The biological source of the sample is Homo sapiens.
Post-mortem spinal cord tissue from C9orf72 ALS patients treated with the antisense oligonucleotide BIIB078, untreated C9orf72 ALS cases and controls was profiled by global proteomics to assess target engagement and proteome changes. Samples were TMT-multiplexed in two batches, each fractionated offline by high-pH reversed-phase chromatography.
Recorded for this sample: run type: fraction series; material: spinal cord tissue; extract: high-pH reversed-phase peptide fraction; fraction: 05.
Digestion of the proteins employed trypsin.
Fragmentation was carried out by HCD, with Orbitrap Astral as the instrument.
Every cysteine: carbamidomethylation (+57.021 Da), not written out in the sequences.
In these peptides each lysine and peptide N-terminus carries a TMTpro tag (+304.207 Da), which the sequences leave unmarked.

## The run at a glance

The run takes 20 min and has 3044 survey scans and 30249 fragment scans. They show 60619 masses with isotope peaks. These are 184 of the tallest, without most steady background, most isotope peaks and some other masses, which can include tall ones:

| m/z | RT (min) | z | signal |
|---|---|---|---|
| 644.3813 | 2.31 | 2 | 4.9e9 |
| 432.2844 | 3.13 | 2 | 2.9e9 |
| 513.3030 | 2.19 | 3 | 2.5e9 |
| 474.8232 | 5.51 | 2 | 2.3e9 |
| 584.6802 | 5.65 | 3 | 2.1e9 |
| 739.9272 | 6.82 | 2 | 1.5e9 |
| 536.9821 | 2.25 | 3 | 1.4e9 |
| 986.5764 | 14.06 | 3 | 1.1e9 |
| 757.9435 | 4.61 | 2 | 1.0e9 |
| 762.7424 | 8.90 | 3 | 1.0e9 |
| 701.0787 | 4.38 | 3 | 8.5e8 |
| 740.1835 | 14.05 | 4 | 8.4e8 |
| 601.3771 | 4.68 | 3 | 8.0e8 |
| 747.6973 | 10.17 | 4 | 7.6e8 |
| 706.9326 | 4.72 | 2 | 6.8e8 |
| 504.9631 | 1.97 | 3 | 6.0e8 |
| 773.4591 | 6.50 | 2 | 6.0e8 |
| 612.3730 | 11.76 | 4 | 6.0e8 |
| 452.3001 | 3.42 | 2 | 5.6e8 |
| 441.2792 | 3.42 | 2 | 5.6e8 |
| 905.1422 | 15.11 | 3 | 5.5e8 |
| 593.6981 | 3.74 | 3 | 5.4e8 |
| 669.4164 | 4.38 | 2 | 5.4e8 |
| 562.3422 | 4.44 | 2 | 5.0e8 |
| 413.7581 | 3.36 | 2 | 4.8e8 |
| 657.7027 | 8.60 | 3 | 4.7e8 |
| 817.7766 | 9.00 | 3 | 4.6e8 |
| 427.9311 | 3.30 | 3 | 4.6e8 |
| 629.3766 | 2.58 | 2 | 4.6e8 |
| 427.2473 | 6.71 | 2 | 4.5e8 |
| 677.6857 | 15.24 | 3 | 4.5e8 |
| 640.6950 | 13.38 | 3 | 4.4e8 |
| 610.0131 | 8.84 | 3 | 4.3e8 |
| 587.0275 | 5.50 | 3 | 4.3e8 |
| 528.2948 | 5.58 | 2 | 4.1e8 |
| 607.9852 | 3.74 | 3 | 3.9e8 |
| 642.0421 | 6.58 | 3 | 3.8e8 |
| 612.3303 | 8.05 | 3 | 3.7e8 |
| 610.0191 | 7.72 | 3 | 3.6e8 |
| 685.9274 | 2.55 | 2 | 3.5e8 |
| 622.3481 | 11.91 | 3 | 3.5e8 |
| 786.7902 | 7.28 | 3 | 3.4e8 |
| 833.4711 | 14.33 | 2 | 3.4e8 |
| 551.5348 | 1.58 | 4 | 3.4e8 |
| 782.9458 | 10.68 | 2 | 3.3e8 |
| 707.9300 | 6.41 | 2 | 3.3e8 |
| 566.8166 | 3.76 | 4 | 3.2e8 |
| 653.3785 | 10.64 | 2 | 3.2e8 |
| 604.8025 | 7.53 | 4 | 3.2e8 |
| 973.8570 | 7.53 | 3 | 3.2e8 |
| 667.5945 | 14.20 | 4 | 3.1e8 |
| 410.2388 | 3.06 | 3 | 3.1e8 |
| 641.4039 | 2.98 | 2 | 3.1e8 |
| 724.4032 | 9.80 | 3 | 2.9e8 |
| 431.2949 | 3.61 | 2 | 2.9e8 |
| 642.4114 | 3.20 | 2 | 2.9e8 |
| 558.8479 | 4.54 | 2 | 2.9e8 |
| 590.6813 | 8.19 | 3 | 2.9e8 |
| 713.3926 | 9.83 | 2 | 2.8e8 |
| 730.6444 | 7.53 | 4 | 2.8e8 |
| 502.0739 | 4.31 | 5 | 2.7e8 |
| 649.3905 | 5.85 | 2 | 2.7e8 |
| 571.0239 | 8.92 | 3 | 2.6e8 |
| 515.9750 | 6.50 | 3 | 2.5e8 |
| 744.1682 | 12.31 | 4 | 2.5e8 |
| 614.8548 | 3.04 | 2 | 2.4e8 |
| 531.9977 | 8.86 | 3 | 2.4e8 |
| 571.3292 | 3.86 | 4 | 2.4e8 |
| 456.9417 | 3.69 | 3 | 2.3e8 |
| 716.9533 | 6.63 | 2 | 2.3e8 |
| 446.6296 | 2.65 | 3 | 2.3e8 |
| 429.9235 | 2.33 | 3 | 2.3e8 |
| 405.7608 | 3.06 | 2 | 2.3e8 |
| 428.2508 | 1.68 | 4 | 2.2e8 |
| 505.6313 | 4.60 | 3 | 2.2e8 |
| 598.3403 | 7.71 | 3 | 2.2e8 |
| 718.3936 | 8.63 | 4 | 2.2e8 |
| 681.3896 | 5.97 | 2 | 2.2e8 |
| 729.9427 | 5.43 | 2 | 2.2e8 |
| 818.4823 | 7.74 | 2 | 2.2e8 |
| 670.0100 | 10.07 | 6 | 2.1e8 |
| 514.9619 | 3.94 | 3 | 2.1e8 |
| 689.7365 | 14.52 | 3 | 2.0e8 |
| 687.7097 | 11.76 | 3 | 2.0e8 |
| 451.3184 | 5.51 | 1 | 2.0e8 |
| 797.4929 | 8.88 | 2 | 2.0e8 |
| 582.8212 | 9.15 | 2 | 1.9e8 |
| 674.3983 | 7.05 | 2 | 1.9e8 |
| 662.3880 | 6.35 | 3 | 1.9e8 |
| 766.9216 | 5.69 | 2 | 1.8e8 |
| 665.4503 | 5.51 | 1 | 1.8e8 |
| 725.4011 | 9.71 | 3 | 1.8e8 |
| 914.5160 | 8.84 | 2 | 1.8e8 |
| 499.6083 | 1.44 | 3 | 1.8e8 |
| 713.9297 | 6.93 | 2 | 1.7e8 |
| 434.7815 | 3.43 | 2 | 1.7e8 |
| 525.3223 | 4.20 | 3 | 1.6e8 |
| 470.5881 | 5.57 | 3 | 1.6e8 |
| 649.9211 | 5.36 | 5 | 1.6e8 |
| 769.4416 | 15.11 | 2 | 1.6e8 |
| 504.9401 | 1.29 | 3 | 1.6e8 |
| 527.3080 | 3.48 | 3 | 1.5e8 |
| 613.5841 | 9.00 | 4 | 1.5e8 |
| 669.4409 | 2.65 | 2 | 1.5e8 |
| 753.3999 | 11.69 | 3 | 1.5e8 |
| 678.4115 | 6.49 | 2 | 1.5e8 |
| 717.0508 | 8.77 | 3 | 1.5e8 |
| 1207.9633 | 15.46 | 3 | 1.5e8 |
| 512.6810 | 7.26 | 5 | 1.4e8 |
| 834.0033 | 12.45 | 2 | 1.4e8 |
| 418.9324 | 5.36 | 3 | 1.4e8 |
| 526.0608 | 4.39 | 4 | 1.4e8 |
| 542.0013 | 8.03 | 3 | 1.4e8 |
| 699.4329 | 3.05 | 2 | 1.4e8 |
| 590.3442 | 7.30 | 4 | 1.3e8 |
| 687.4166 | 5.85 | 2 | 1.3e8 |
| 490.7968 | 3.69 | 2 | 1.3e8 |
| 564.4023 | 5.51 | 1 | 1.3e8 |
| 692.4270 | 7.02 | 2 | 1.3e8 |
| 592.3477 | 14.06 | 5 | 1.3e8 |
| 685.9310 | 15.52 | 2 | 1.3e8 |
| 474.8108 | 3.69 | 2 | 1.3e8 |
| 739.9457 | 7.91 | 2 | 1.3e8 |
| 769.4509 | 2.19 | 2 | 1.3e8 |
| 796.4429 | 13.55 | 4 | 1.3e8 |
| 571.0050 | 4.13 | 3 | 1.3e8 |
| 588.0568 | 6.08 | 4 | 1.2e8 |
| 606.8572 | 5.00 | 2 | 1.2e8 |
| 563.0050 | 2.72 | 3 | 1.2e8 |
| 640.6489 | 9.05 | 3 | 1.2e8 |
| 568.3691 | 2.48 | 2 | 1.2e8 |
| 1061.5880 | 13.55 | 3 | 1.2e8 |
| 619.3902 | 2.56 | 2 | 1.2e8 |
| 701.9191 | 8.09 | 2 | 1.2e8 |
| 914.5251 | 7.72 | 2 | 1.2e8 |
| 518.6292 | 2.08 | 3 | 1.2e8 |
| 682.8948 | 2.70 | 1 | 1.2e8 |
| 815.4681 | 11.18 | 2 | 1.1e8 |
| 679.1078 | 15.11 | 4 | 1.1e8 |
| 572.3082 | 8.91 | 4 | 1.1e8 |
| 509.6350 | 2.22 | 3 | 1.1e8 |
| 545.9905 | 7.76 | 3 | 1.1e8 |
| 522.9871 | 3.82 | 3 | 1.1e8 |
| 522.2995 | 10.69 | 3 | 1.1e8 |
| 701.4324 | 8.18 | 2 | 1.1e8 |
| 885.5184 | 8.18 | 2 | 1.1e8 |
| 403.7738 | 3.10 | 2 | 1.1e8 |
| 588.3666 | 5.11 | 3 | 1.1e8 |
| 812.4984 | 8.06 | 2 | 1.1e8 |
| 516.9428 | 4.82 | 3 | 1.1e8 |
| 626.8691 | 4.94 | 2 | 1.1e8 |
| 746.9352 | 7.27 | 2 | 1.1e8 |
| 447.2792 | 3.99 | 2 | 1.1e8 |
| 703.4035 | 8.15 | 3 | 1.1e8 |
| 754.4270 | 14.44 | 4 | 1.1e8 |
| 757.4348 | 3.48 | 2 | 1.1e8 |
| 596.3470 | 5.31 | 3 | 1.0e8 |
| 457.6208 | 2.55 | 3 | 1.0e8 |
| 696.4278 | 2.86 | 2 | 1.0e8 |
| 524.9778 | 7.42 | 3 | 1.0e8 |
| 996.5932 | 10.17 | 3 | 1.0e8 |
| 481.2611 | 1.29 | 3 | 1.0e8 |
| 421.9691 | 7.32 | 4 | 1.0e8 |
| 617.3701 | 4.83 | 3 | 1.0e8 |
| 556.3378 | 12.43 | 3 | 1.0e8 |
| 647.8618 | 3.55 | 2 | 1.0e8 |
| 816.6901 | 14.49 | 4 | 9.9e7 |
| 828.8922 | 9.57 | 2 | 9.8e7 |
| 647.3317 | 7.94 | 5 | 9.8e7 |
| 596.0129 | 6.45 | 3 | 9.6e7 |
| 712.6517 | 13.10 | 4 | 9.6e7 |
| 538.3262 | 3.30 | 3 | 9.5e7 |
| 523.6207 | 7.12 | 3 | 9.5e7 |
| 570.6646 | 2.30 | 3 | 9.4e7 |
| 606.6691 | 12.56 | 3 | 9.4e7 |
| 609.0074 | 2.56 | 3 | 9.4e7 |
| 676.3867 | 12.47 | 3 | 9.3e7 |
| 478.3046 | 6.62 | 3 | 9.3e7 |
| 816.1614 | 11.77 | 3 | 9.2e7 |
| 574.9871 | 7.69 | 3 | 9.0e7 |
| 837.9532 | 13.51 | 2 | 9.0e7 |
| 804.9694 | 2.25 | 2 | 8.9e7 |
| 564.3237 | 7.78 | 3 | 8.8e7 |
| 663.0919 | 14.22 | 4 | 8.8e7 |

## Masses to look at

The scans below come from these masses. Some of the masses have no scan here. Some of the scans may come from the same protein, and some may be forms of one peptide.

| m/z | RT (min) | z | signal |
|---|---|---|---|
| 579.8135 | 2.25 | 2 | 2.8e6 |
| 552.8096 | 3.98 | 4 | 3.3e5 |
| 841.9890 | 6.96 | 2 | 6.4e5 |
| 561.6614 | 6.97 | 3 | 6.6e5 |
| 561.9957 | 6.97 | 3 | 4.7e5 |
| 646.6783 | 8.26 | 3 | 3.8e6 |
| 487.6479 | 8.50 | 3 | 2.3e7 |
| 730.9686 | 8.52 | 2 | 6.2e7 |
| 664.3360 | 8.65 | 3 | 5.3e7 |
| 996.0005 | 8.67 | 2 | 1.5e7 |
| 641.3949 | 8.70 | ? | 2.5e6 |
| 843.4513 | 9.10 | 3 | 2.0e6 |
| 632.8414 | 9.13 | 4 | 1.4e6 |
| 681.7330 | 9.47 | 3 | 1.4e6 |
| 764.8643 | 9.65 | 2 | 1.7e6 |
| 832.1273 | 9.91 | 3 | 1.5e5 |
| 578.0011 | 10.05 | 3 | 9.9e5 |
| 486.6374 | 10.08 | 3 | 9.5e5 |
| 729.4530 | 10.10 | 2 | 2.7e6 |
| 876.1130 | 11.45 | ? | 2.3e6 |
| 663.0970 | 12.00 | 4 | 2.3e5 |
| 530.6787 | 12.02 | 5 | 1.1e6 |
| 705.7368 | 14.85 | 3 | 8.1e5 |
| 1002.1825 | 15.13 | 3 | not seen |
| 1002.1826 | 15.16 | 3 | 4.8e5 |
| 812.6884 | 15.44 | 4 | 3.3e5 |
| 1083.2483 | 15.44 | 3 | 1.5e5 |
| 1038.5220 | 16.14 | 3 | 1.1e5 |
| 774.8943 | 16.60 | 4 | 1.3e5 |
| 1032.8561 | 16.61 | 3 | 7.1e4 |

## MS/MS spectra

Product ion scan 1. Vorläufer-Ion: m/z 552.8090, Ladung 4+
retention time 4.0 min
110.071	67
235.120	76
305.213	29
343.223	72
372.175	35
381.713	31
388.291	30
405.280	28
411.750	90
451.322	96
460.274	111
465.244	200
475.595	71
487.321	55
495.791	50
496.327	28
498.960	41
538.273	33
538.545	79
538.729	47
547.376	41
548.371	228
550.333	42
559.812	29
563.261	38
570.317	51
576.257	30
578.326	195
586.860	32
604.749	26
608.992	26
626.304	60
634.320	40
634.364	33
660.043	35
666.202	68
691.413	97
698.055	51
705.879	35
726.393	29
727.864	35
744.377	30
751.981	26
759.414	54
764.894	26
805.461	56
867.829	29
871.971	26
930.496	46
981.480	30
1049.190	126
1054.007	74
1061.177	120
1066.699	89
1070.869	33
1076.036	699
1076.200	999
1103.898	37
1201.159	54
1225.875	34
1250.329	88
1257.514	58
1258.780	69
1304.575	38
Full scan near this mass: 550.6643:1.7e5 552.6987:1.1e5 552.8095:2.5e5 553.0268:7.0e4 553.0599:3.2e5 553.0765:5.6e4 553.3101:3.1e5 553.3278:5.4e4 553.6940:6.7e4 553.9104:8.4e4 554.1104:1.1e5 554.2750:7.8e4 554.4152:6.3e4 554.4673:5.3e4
Peptide: CLLNNADLAPHHPK [very high]
From: Receptor-type tyrosine-protein phosphatase S (PTPRS, Q13332)
Peak annotations:
mz,ion
110.071,Imm-H
305.213,cleaved tag
343.223,y3^2
372.175,internal-PHH
411.750,y4^2
451.322,y1
460.274,y5^2
465.244,b1
495.791,y6^2
548.371,y2
550.333,a2
578.326,b2
691.413,b3
759.414,y11^2
805.461,b4

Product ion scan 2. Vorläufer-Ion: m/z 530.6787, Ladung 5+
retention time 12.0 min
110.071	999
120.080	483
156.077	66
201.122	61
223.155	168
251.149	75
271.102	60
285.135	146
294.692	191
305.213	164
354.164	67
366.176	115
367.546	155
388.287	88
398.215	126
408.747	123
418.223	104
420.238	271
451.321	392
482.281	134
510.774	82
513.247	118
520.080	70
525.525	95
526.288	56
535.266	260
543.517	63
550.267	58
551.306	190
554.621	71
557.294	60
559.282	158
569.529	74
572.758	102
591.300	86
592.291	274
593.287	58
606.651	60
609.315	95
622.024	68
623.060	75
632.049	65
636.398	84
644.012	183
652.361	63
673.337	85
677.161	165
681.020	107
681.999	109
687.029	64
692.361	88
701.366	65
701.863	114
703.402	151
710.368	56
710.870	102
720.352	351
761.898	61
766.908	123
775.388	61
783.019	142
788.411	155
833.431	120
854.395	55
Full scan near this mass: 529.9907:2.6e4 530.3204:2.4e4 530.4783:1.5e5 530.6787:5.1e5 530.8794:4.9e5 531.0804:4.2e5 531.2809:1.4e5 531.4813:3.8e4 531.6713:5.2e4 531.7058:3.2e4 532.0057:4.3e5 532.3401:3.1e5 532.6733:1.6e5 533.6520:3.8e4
Peptide: DDGQLFHIDFGHFLDHK [very high]
From: Phosphatidylinositol 4,5-bisphosphate 3-kinase catalytic subunit alpha isoform (PIK3CA, P42336)
Peak annotations:
mz,ion
110.071,Imm-H
120.080,Imm-F
223.155,internal-HI-CO
251.149,internal-HI
285.135,internal-FH
294.692,y2^2
305.213,cleaved tag
366.176,internal-HID
367.546,y6^3
398.215,internal-LFH
408.747,y4^2
420.238,b1
451.321,y1
482.281,y5^2
513.247,internal-FHID
535.266,b2
557.294,y11^3
559.282,b7^2
592.291,b3
644.012,y13^3
673.337,b9^2
701.366,y9-H2O^2
701.863,y9-NH3^2
703.402,y3
710.368,y9^2
720.352,b4
766.908,y10^2
775.388,b11^2
833.431,b5

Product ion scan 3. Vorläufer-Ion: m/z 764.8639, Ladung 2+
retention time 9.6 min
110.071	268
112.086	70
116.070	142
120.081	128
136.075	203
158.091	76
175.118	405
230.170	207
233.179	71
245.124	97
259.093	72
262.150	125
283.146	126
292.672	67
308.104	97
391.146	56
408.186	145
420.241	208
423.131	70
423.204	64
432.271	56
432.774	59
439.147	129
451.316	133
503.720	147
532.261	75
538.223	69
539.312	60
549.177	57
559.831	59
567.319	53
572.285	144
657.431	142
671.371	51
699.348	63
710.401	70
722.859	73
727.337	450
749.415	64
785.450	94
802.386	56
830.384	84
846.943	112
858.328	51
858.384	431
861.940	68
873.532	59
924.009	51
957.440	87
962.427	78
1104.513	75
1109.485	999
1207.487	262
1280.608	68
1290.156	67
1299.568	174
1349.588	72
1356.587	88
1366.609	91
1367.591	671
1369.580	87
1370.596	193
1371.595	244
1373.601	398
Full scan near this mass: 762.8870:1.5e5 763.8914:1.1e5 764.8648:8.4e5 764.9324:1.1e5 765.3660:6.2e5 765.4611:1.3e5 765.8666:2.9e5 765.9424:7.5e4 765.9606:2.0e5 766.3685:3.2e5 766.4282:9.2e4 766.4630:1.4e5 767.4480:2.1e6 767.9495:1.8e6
Peptide: DFCMVFYSR [very high]
From: Kinesin-like protein KIF1A (KIF1A, Q12756)
Peak annotations:
mz,ion
112.086,Imm-R-NH3
120.081,Imm-F
136.075,Imm-Y
158.091,y1-NH3
175.118,y1
245.124,y2-NH3
262.150,y2
308.104,internal-FC
391.146,internal-CMV
408.186,y3-NH3
420.241,b1
439.147,internal-FCM
539.312,a2
567.319,b2
572.285,y4
699.348,a3
727.337,b3
802.386,y6
830.384,a4
858.384,b4
957.440,b5
962.427,y7
1104.513,b6
1109.485,y8

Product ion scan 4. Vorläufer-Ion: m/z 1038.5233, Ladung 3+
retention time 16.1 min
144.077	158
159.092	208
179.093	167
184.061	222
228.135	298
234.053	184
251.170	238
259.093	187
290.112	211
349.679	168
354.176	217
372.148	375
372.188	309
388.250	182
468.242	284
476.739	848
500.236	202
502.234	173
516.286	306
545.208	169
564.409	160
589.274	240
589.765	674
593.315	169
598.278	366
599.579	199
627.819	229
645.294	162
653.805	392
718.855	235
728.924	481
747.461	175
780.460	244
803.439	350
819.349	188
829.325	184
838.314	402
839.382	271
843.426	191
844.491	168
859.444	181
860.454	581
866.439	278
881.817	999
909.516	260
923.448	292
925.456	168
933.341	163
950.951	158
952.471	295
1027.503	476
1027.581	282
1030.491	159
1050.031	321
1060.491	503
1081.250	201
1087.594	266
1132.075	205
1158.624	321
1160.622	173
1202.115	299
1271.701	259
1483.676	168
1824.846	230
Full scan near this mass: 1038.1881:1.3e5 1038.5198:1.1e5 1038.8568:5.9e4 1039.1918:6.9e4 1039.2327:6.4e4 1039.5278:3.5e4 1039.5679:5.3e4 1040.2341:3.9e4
Peptide: M(+15.99)GSENLNEQLEEFLANIGTSVQNVR via the M+1 peak [high]
From: DCC-interacting protein 13-alpha (APPL1, Q9UKG1)
Peak annotations:
mz,ion
516.286,y4
803.439,y7
839.382,b5
843.426,y8-NH3
860.454,y8
952.471,b6
1087.594,y10
1158.624,y11
1271.701,y12
1824.846,b13-NH3

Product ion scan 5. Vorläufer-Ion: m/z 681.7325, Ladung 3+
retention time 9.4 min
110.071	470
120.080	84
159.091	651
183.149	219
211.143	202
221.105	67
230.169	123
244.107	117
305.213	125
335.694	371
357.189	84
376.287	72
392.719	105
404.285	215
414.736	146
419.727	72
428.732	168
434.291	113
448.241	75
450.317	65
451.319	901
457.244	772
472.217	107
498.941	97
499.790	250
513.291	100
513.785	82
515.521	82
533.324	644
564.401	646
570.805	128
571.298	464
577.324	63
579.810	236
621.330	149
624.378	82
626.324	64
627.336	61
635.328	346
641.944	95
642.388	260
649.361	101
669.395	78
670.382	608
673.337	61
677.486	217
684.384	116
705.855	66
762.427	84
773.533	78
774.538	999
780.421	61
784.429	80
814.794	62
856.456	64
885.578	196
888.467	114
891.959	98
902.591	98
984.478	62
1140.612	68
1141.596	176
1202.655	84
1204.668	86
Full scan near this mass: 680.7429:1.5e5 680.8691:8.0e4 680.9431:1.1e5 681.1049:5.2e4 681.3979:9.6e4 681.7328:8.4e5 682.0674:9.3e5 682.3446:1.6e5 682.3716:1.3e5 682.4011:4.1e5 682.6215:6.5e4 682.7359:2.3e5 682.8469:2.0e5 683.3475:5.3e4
Peptide: VEHWGLDQPLLK [very high]
From: HLA class II histocompatibility antigen, DP alpha 1 chain (HLA-DPA1, P20036)
Peak annotations:
mz,ion
110.071,Imm-H
159.091,Imm-W
183.149,internal-PL-CO
211.143,internal-PL
244.107,internal-WG
305.213,cleaved tag
335.694,b3^2
357.189,internal-WGL
376.287,a1
404.285,b1
419.727,b4-H2O^2
428.732,b4^2
434.291,y1-NH3
448.241,b5-H2O^2
451.319,y1
457.244,b5^2
472.217,internal-WGLD
513.785,b6^2
533.324,b2
564.401,y2
571.298,b7^2
626.324,b8-H2O^2
635.328,b8^2
642.388,a3
670.382,b3
677.486,y3
774.538,y4
856.456,b4
885.578,y5-NH3
902.591,y5
1141.596,b7

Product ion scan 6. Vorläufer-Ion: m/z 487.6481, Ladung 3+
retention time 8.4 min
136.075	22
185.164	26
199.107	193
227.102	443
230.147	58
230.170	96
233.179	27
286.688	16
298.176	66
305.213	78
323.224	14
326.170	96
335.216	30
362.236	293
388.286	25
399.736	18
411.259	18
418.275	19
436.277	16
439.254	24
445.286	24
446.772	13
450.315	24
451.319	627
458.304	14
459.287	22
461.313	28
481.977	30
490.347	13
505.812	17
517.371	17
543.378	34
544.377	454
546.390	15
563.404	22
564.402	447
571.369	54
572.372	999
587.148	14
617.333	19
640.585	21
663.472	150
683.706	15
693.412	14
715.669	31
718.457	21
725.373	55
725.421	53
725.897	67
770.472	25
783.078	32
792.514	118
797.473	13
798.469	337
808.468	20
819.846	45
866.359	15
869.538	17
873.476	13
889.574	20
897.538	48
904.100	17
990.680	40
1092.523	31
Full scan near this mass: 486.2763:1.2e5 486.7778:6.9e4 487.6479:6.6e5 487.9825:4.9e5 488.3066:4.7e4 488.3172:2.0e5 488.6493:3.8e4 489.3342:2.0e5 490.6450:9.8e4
Peptide: GPIPEVLK [very high]
From: Cathepsin D (CTSD, P07339)
Peak annotations:
mz,ion
199.107,internal-PE-CO
227.102,internal-PE
305.213,cleaved tag
326.170,internal-PEV
362.236,b1
436.277,y5-H2O^2
439.254,internal-IPEV
445.286,y5^2
451.319,y1
459.287,b2
481.977,precursor-NH3^3
544.377,a3
546.390,y2-H2O
564.402,y2
572.372,b3
663.472,y3
770.472,a5
792.514,y4
798.469,b5
869.538,a6
889.574,y5
897.538,b6

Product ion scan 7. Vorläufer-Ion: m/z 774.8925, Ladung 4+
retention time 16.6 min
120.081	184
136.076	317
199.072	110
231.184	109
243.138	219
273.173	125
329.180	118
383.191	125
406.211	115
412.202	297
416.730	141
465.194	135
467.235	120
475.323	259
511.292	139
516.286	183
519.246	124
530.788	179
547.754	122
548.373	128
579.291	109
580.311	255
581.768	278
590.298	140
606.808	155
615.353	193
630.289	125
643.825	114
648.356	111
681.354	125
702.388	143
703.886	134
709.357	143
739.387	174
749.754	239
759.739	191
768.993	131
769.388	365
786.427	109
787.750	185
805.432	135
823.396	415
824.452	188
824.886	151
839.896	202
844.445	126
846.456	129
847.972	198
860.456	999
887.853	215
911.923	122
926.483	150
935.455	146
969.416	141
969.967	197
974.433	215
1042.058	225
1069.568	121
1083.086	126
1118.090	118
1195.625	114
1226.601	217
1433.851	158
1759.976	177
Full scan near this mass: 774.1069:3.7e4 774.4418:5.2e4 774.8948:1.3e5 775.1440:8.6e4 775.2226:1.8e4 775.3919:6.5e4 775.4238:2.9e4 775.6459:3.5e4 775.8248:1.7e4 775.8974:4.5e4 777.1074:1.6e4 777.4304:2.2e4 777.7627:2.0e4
Peptide: MGSENLNEQLEEFLANIGTSVQNVR [high]
From: DCC-interacting protein 13-alpha (APPL1, Q9UKG1)
Peak annotations:
mz,ion
120.081,Imm-F
516.286,y4
519.246,internal-LEEF
580.311,b3
615.353,y5
681.354,a4
702.388,y6
709.357,b4
823.396,b5
860.456,y8
1069.568,y10-H2O

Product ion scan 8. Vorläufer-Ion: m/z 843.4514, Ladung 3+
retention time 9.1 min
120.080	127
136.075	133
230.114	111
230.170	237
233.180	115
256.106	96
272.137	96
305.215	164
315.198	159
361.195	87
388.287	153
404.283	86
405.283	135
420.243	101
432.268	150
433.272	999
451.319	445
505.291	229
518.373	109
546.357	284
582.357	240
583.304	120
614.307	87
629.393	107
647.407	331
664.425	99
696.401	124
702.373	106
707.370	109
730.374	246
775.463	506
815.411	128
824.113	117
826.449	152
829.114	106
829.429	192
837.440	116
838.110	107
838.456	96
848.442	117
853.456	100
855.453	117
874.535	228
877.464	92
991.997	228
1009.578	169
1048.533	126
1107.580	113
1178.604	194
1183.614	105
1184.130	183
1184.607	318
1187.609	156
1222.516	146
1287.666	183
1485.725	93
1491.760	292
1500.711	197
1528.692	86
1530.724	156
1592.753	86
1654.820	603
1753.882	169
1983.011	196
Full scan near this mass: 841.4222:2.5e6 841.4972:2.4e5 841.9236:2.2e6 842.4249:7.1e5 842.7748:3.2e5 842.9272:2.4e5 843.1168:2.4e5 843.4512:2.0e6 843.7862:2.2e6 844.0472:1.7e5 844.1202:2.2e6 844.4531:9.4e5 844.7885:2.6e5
Peptide: QITQVYGFYDECLRK [very high]
From: Serine/threonine-protein phosphatase 2A catalytic subunit alpha isoform (PPP2CA, P67775) (or a close relative)
Peak annotations:
mz,ion
120.080,Imm-F
136.075,Imm-Y
230.114,internal-TQ
305.215,cleaved tag
405.283,a1
433.272,b1
451.319,y1
505.291,y5^2
546.357,b2
629.393,b3-H2O
647.407,b3
775.463,b4
837.440,precursor-H2O^3
874.535,b5
991.997,y13^2
1009.578,y5
1048.533,y14^2
1107.580,y6-NH3
1287.666,y7
1491.760,y9
1654.820,y10
1753.882,y11
1983.011,y13

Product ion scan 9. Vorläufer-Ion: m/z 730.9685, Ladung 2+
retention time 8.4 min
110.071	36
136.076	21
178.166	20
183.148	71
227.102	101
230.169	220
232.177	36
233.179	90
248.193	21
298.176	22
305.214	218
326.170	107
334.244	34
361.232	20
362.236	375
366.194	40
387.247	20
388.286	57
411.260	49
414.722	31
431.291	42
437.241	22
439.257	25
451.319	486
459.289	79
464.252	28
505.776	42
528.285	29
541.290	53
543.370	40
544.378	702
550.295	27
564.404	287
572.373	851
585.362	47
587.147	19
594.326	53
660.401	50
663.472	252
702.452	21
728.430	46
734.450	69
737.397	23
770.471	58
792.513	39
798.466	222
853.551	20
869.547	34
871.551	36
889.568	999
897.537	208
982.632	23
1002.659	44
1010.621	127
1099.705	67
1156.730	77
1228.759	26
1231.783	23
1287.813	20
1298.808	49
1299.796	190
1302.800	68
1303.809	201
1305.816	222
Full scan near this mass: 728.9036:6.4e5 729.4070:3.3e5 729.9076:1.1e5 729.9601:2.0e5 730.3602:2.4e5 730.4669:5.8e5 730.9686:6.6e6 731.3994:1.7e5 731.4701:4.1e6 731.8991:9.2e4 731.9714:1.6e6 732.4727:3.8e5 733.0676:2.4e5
The same neutral mass as scan 6, at another charge and at about the same time. Recurring here: that scan's b3, b5, b6, y1, y2, y3, y4 and y5.
Peptide: GPIPEVLK [very high]
From: Cathepsin D (CTSD, P07339)
Peak annotations:
mz,ion
227.102,internal-PE
305.214,cleaved tag
326.170,internal-PEV
334.244,a1
362.236,b1
431.291,a2
437.241,internal-PIPE
439.257,internal-IPEV
451.319,y1
459.289,b2
544.378,a3
564.404,y2
572.373,b3
663.472,y3
770.471,a5
792.513,y4
798.466,b5
869.547,a6
871.551,y5-H2O
889.568,y5
897.537,b6
982.632,a7
1002.659,y6
1010.621,b7
1099.705,y7

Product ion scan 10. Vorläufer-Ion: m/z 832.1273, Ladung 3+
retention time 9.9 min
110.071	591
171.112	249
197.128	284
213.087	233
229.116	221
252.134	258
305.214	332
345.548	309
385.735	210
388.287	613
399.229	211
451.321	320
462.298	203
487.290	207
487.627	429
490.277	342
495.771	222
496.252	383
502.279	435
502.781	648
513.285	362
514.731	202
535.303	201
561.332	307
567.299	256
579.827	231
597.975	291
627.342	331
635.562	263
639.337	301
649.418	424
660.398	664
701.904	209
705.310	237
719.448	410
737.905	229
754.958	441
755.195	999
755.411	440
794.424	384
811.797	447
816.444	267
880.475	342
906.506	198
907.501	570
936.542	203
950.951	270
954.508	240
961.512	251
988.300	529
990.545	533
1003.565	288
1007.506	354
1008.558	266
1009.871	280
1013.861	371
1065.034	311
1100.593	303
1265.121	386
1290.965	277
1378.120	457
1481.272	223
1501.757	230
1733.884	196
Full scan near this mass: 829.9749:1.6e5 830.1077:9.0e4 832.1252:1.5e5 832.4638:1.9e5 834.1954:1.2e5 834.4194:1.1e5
Peptide: SSSDLITLPATTPPCPTK [high]
From: SH3 and PX domain-containing protein 2A (SH3PXD2A, Q5TCZ1)
Peak annotations:
mz,ion
305.214,cleaved tag
451.321,y1
502.279,y6^2
649.418,y3
794.424,b5
906.506,y5
907.501,b6
990.545,b7-H2O
1003.565,y6
1008.558,b7

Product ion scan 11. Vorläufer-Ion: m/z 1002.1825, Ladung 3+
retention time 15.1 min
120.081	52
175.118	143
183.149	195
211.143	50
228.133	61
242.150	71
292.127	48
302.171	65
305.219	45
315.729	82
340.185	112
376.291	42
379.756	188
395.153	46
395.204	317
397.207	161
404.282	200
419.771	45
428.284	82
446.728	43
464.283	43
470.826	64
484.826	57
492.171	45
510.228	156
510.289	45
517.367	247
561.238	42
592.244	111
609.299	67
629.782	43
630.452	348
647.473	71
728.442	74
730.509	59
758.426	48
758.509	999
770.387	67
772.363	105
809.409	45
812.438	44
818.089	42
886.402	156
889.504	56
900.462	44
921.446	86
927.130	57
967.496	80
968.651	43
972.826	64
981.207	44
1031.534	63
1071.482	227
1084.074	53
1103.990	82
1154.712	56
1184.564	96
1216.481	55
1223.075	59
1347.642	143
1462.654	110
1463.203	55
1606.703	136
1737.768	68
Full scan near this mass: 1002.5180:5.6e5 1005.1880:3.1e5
Peptide: VILQPIEGIMGSDYINANYVDGYR [very high]
From: Receptor-type tyrosine-protein phosphatase S (PTPRS, Q13332)
Peak annotations:
mz,ion
175.118,y1
183.149,internal-PI-CO
211.143,internal-PI
228.133,internal-IN
242.150,internal-LQ
340.185,internal-PIE
376.291,a1
395.204,y3
397.207,internal-PIEG
404.282,b1
510.228,y4
510.289,internal-PIEGI
517.367,b2
609.299,y5
630.452,b3
730.509,a4
758.509,b4
772.363,y6
886.402,y7
968.651,b6
1071.482,y9
1154.712,b8
1184.564,y10
1347.642,y11
1462.654,y12
1606.703,y14
1737.768,y15

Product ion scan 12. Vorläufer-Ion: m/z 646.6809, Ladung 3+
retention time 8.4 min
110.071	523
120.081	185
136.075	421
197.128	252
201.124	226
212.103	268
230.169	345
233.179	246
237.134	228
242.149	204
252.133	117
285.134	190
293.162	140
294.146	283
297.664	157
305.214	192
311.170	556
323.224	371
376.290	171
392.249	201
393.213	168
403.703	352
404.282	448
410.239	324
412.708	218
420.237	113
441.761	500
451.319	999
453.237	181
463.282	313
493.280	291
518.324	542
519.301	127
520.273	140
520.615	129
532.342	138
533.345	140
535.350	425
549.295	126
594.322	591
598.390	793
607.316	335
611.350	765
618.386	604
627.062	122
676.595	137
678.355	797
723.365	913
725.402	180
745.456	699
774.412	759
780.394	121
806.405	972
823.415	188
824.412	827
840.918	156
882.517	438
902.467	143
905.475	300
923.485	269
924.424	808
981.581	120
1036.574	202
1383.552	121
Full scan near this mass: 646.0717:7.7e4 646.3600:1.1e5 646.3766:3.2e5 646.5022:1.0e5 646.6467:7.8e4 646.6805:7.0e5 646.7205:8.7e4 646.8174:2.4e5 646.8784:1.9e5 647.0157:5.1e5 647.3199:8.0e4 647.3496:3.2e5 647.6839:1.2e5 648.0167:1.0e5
Peptide: SAMETVLQYCK [very high]
From: Supervillin (SVIL, O95425)
Peak annotations:
mz,ion
136.075,Imm-Y
297.664,y2-NH3^2
305.214,cleaved tag
392.249,b1
451.319,y1
463.282,b2
594.322,b3
611.350,y2
723.365,b4
774.412,y3
806.405,b5-H2O
824.412,b5
902.467,y4
905.475,b6-H2O
923.485,b6
1036.574,b7

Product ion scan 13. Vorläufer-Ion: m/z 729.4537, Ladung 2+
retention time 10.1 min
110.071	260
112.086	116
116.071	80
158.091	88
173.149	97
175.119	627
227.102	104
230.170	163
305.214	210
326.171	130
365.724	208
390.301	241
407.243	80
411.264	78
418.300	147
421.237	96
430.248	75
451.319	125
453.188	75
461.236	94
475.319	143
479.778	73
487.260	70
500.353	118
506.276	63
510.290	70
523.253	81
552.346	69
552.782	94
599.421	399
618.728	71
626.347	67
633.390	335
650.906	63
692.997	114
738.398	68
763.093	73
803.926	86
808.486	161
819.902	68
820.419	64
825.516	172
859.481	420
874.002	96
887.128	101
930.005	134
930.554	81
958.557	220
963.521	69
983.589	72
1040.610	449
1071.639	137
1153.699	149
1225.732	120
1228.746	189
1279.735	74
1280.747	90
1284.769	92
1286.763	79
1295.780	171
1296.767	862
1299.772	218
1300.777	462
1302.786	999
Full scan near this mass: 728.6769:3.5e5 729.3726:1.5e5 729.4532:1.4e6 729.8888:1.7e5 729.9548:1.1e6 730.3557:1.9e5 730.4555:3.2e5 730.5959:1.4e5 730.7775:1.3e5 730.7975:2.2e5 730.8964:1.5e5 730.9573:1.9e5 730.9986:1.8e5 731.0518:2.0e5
Peptide: LGSAPEVLLVR [very high]
From: Tripartite motif-containing protein 3 (TRIM3, O75382)
Peak annotations:
mz,ion
112.086,Imm-R-NH3
158.091,y1-NH3
175.119,y1
305.214,cleaved tag
326.171,internal-PEV
390.301,a1
418.300,b1
475.319,b2
500.353,y4
599.421,y5
633.390,b4
808.486,y7-NH3
825.516,y7
859.481,b6
930.554,a7
958.557,b7
983.589,y9
1040.610,y10
1071.639,b8

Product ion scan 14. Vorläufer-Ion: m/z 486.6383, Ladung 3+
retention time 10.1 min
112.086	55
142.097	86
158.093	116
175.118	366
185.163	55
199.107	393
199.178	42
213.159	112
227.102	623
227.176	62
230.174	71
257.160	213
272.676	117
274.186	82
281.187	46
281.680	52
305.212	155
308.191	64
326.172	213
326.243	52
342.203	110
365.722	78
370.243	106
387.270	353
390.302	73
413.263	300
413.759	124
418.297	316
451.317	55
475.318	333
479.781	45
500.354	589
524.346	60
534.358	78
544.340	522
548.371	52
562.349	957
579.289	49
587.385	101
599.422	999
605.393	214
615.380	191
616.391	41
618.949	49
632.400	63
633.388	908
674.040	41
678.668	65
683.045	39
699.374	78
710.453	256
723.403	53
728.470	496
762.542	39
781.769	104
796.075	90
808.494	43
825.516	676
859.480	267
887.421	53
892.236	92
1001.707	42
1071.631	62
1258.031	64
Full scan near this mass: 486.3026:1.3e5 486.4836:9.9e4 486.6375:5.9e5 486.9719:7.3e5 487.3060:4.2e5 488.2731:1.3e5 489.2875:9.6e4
The same neutral mass as scan 13, in a different charge state and at about the same time. Recurring here: that scan's b2, b4, b6, b8, y1, y4, y5 and y7.
Peptide: LGSAPEVLLVR [very high]
From: Tripartite motif-containing protein 3 (TRIM3, O75382)
Peak annotations:
mz,ion
112.086,Imm-R-NH3
158.093,y1-NH3
175.118,y1
185.163,internal-VL-CO
199.107,internal-PE-CO
199.178,internal-LL-CO
213.159,internal-VL
227.102,internal-PE
227.176,internal-LL
257.160,y2-NH3
274.186,y2
305.212,cleaved tag
326.172,internal-PEV
326.243,internal-VLL
342.203,internal-EVL
370.243,y3-NH3
387.270,y3
390.302,a1
413.263,y7^2
418.297,b1
475.318,b2
500.354,y4
534.358,a3
544.340,b3-H2O
562.349,b3
599.422,y5
605.393,a4
615.380,b4-H2O
633.388,b4
710.453,y6-H2O
728.470,y6
808.494,y7-NH3
825.516,y7
859.480,b6
1071.631,b8

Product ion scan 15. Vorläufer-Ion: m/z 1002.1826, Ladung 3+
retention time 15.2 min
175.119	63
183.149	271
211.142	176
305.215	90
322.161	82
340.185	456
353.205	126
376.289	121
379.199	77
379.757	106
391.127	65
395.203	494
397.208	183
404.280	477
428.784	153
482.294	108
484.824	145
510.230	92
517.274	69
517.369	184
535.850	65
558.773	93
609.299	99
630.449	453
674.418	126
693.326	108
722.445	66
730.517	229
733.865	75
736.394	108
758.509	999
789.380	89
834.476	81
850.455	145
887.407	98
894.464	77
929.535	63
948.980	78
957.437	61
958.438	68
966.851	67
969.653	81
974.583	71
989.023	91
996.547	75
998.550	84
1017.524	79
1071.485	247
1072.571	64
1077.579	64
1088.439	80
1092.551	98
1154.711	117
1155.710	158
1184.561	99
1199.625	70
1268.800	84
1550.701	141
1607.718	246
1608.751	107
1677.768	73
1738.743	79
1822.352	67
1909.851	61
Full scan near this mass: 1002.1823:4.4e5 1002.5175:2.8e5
Same precursor as scan 11 and at about the same time. The peaks in common include that scan's b4, b8, y1, y3, y4, y5, y9 and y10.
Peptide: VILQPIEGIMGSDYINANYVDGYR [very high]
From: Receptor-type tyrosine-protein phosphatase S (PTPRS, Q13332)
Peak annotations:
mz,ion
175.119,y1
305.215,cleaved tag
340.185,internal-PIE
376.289,a1
391.127,internal-MGSD
395.203,y3
397.208,internal-PIEG
404.280,b1
510.230,y4
517.369,b2
609.299,y5
630.449,b3
730.517,a4
758.509,b4
957.437,y8
958.438,y8 M+1
1071.485,y9
1154.711,b8
1155.710,b8 M+1
1184.561,y10

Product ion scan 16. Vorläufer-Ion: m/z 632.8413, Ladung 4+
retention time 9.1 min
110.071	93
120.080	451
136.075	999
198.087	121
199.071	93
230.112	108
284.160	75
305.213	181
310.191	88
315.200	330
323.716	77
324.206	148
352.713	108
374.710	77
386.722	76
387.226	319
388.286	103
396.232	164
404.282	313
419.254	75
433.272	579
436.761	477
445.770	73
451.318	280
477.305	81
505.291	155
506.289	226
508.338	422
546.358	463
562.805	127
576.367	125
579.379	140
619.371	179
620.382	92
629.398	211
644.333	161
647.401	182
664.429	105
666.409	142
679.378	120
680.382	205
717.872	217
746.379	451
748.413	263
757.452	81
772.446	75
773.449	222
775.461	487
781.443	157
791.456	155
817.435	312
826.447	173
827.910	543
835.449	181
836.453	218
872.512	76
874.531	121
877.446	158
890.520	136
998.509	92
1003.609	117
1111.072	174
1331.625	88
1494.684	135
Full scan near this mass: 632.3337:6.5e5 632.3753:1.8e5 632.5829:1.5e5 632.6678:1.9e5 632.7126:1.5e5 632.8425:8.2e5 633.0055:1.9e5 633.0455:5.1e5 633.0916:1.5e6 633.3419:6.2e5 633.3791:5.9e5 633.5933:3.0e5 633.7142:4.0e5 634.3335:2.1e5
Same neutral mass as scan 8, in a different charge state and at about the same time. Recurring here: that scan's b1, b2, b3, b4, b5, y1 and y5^2.
Peptide: QITQVYGFYDECLRK [very high]
From: Serine/threonine-protein phosphatase 2A catalytic subunit alpha isoform (PPP2CA, P67775) (or a close relative)
Peak annotations:
mz,ion
120.080,Imm-F
136.075,Imm-Y
230.112,internal-TQ
305.213,cleaved tag
433.272,b1
451.318,y1
505.291,y5^2
546.358,b2
562.805,y6^2
629.398,b3-H2O
644.333,y7^2
647.401,b3
717.872,y8^2
746.379,y9^2
757.452,b4-H2O
775.461,b4
827.910,y10^2
874.531,b5
877.446,y11^2
Another precursor seems to contribute: ATVQSVLLDSAGK/3 at m/z 633.05, with y2 508.338, b3 576.367, y3 579.379, y4 666.409, b5 791.456, b6 890.520, b7 1003.609

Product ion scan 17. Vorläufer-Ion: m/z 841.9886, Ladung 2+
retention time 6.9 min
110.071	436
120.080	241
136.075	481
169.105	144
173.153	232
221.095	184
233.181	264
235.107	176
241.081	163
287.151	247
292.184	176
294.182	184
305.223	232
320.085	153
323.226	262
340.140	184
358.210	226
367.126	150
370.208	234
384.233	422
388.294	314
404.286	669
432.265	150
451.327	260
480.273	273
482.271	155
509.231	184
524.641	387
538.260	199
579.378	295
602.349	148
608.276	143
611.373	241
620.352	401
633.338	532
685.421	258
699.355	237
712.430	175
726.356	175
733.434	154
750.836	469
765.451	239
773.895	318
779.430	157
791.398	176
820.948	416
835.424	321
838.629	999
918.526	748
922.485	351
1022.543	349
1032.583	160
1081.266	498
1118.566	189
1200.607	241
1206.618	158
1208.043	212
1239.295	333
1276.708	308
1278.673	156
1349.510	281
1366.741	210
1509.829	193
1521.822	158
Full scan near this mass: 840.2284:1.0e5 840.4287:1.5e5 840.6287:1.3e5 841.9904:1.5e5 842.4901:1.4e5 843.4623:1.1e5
Peptide: VESIGQWQK [very high]
From: Anoctamin-8 (ANO8, Q9HCE9)
Peak annotations:
mz,ion
404.286,b1
451.327,y1
579.378,y2
602.349,b3-H2O
620.352,b3
733.434,b4
765.451,y3
918.526,b6

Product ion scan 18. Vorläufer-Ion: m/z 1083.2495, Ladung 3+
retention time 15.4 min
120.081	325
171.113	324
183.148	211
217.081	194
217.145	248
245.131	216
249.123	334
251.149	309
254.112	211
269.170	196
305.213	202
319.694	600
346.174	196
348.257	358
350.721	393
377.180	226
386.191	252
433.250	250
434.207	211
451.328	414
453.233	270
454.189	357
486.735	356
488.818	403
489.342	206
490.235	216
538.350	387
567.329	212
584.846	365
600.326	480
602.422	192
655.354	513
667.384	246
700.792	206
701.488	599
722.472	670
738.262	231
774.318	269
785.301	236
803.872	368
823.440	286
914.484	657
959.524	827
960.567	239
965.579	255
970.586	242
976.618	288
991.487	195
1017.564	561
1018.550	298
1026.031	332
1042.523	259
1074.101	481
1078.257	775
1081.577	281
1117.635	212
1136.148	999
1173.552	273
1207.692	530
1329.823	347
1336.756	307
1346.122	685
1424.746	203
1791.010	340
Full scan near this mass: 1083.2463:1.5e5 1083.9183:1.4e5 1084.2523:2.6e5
Peptide: ALIVFGAEVDTPNDFGETPTFLASK [high]
From: 85/88 kDa calcium-independent phospholipase A2 (PLA2G6, O60733)
Peak annotations:
mz,ion
120.081,Imm-F
305.213,cleaved tag
346.174,internal-PTF
348.257,a1
451.328,y1
489.342,b2
538.350,y2
584.846,y8^2
602.422,b3
701.488,b4
722.472,y4
914.484,y14^2
970.586,y6
976.618,b7
1336.756,y10-H2O

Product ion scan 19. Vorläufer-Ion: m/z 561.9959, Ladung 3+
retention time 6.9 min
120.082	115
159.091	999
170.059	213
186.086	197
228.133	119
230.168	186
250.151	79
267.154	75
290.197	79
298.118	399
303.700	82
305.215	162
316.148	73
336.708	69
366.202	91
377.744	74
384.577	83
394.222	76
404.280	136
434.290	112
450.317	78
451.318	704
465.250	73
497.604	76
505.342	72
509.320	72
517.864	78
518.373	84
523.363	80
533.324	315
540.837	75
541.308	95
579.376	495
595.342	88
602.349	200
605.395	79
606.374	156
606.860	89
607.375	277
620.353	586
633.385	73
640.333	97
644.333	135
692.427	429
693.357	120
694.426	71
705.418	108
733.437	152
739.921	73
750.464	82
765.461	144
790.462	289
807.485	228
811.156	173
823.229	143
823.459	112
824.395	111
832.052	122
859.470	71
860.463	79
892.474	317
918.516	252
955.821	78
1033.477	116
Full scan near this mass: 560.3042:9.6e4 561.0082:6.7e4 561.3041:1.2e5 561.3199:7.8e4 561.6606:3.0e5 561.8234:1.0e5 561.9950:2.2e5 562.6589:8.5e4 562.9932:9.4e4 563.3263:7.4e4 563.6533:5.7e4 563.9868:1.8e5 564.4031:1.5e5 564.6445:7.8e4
Peptide: VESIGQWQK via the M+1 peak [very high]
From: Anoctamin-8 (ANO8, Q9HCE9)
Peak annotations:
mz,ion
159.091,Imm-W
186.086,internal-GQ
290.197,y2^2
305.215,cleaved tag
404.280,b1
434.290,y1-NH3
451.318,y1
533.324,b2
579.376,y2
602.349,b3-H2O
620.353,b3
733.437,b4
765.461,y3
790.462,b5
918.516,b6

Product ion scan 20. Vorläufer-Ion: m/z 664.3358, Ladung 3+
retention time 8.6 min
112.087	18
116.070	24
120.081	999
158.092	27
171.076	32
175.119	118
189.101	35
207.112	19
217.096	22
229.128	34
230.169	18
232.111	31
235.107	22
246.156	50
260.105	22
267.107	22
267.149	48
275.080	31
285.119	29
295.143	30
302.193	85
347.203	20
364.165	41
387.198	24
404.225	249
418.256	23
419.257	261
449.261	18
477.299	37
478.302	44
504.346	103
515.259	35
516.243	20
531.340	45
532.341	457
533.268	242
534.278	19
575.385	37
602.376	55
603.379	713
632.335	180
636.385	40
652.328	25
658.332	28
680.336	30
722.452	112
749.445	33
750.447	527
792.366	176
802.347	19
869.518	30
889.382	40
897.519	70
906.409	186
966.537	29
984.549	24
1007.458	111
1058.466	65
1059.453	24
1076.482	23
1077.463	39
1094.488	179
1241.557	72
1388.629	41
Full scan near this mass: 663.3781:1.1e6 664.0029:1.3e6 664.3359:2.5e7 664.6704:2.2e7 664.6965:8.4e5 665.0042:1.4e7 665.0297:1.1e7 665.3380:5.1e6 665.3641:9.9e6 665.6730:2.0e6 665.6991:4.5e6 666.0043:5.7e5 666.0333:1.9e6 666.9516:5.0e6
Peptide: NIAFFSTNCVEGTAR [very high]
From: Sodium/potassium-transporting ATPase subunit alpha-1 (ATP1A1, P05023)
Peak annotations:
mz,ion
112.087,Imm-R-NH3
120.081,Imm-F
158.092,y1-NH3
175.119,y1
207.112,internal-FS-CO
217.096,internal-FS-H2O
229.128,y2-NH3
232.111,internal-CV-CO
235.107,internal-FS
246.156,y2
260.105,internal-CV
267.149,internal-FF-CO
275.080,internal-NC
295.143,internal-FF
347.203,y3
387.198,y4-NH3
404.225,y4
419.257,b1
504.346,a2
515.259,y5-H2O
516.243,y5-NH3
532.341,b2
533.268,y5
575.385,a3
603.379,b3
632.335,y6
658.332,precursor-H2O^3
722.452,a4
750.447,b4
792.366,y7
869.518,a5
889.382,y8-NH3
897.519,b5
906.409,y8
966.537,b6-H2O
984.549,b6
1007.458,y9
1076.482,y10-H2O
1077.463,y10-NH3
1094.488,y10
1241.557,y11
1388.629,y12

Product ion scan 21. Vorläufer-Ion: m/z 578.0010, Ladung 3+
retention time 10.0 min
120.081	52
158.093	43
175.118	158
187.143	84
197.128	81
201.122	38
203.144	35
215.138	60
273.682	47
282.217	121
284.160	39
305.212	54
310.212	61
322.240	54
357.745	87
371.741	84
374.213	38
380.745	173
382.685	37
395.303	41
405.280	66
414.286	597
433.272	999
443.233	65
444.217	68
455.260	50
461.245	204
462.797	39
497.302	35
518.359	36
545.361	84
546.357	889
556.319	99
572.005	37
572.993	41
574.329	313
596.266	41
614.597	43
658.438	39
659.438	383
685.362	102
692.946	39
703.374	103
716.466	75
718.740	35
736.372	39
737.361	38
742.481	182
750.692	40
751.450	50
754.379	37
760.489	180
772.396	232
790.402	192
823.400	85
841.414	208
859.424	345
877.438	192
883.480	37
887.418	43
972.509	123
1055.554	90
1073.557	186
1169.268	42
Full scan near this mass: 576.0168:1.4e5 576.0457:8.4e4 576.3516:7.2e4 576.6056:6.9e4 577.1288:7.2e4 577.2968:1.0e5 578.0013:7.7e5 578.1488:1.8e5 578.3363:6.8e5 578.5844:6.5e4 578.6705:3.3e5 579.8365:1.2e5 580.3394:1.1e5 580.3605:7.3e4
Peptide: QLLTLSS(-18.01)ELSQAR [low]; QLLTLS(-18.01)SELSQAR [very low]
From: Ezrin (EZR, P15311)
Peak annotations, assuming the first:
mz,ion
158.093,y1-NH3
175.118,y1
187.143,internal-LT-CO
197.128,internal-LT-H2O
201.122,internal-LS
215.138,internal-LT
305.212,cleaved tag
374.213,y3
405.280,a1
433.272,b1
443.233,y4-H2O
444.217,y4-NH3
461.245,y4
518.359,a2
546.357,b2
556.319,y5-H2O
574.329,y5
659.438,b3
685.362,y6-H2O
703.374,y6
742.481,b4-H2O
754.379,y7-H2O
760.489,b4
772.396,y7
841.414,y8-H2O
859.424,y8
972.509,y9
1055.554,y10-H2O
1073.557,y10

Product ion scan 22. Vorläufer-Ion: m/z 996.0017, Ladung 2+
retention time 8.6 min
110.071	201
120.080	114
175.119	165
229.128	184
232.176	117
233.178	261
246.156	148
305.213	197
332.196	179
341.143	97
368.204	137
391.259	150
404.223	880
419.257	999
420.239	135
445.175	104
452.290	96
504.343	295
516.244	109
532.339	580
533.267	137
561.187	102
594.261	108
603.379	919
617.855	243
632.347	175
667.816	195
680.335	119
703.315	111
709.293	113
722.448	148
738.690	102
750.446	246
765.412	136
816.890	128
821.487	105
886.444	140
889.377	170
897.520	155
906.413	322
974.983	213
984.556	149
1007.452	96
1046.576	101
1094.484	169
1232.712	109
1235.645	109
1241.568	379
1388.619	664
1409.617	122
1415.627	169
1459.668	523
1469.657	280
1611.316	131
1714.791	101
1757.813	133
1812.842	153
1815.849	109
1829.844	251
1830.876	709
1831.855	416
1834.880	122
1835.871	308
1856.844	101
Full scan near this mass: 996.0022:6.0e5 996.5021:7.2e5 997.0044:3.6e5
Same neutral mass as scan 20, at another charge and at about the same time. Shared peaks include that scan's y4, y5, y6, y8, y9, y10, y11 and y12.
Peptide: NIAFFSTNCVEGTAR [very high]
From: Sodium/potassium-transporting ATPase subunit alpha-1 (ATP1A1, P05023)
Peak annotations:
mz,ion
120.080,Imm-F
175.119,y1
229.128,y2-NH3
246.156,y2
305.213,cleaved tag
332.196,internal-IAF
391.259,a1
404.223,y4
419.257,b1
504.343,a2
516.244,y5-NH3
532.339,b2
533.267,y5
603.379,b3
632.347,y6
722.448,a4
750.446,b4
889.377,y8-NH3
897.520,b5
906.413,y8
984.556,b6
1007.452,y9
1094.484,y10
1241.568,y11
1388.619,y12
1459.668,y13

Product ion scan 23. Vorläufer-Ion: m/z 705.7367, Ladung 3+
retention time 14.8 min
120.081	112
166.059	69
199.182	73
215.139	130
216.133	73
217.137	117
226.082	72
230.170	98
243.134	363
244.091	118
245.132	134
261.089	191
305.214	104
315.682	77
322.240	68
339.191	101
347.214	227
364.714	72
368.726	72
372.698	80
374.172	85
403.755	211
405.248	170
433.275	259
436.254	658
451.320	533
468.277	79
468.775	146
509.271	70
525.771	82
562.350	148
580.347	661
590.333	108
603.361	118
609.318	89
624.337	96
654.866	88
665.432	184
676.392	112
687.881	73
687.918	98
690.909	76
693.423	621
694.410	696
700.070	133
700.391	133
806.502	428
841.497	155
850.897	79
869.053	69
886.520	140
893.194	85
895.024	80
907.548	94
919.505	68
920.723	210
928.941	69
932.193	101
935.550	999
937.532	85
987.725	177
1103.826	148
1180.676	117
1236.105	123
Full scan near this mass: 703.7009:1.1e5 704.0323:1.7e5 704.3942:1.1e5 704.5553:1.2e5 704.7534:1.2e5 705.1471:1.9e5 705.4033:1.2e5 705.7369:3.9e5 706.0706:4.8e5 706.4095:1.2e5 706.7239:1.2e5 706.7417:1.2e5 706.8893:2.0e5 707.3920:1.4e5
Peptide: QFLIEIMEINEK [very high]
From: Iron-sulfur cluster co-chaperone protein HscB (HSCB, Q8IWL3)
Peak annotations:
mz,ion
120.081,Imm-F
215.139,internal-IE-CO
217.137,internal-IM-CO
243.134,internal-IE
245.132,internal-IM
261.089,internal-ME
305.214,cleaved tag
339.191,y3-NH3^2
433.275,b1
451.320,y1
468.775,y5^2
525.771,y6-NH3^2
562.350,y2-H2O
580.347,b2
665.432,a3
676.392,b3-NH3
693.423,b3
694.410,y3
700.070,precursor-NH3^3
806.502,b4
919.505,y5-NH3
935.550,b5
1180.676,y7

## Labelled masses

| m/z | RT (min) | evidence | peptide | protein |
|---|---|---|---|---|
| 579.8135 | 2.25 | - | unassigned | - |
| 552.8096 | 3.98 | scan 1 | CLLNNADLAPHHPK | PTPRS |
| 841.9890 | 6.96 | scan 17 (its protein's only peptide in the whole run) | VESIGQWQK | ANO8 (rests on one peptide) |
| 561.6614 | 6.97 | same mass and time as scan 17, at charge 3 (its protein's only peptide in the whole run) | VESIGQWQK | ANO8 (rests on one peptide) |
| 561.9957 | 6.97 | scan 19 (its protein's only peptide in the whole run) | VESIGQWQK via the M+1 peak | ANO8 (rests on one peptide) |
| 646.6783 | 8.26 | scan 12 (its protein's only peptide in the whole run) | SAMETVLQYCK | SVIL (rests on one peptide) |
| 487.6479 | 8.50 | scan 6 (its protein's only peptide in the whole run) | GPIPEVLK | CTSD (rests on one peptide) |
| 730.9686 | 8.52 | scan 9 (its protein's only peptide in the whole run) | GPIPEVLK | CTSD (rests on one peptide) |
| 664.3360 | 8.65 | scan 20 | NIAFFSTNCVEGTAR | ATP1A1 |
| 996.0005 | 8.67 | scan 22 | NIAFFSTNCVEGTAR | ATP1A1 |
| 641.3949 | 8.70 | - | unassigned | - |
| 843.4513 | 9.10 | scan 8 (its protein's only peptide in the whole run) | QITQVYGFYDECLRK | PPP2CA (or a close relative) (rests on one peptide) |
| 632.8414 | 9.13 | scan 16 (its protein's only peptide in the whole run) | QITQVYGFYDECLRK | PPP2CA (or a close relative) (rests on one peptide) |
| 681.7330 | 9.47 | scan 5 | VEHWGLDQPLLK | HLA-DPA1 |
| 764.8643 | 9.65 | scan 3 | DFCMVFYSR | KIF1A |
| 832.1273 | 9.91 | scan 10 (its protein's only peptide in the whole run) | SSSDLITLPATTPPCPTK | SH3PXD2A (rests on one peptide) |
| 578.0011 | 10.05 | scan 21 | QLLTLSS(-18.01)ELSQAR (site uncertain) | EZR |
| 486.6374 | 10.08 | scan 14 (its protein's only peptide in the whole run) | LGSAPEVLLVR | TRIM3 (rests on one peptide) |
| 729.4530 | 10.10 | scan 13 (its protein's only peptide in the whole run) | LGSAPEVLLVR | TRIM3 (rests on one peptide) |
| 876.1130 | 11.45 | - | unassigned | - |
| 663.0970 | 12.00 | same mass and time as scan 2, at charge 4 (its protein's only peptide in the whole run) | DDGQLFHIDFGHFLDHK | PIK3CA (rests on one peptide) |
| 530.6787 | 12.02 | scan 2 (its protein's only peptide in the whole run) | DDGQLFHIDFGHFLDHK | PIK3CA (rests on one peptide) |
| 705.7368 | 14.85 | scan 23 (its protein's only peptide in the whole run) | QFLIEIMEINEK | HSCB (rests on one peptide) |
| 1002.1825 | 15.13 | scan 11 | VILQPIEGIMGSDYINANYVDGYR | PTPRS |
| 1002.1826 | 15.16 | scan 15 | VILQPIEGIMGSDYINANYVDGYR | PTPRS |
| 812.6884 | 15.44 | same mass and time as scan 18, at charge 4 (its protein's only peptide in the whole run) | ALIVFGAEVDTPNDFGETPTFLASK | PLA2G6 (rests on one peptide) |
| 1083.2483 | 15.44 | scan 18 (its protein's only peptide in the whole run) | ALIVFGAEVDTPNDFGETPTFLASK | PLA2G6 (rests on one peptide) |
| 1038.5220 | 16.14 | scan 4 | M(+15.99)GSENLNEQLEEFLANIGTSVQNVR via the M+1 peak | APPL1 |
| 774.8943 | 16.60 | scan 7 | MGSENLNEQLEEFLANIGTSVQNVR | APPL1 |
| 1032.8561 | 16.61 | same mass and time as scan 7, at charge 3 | MGSENLNEQLEEFLANIGTSVQNVR | APPL1 |

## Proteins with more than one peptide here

- Scans 1, 11 and 15: 2 peptides of Receptor-type tyrosine-protein phosphatase S (PTPRS, Q13332). These scans cover residues 1323-1336 and 1433-1456 of its 1948 residues.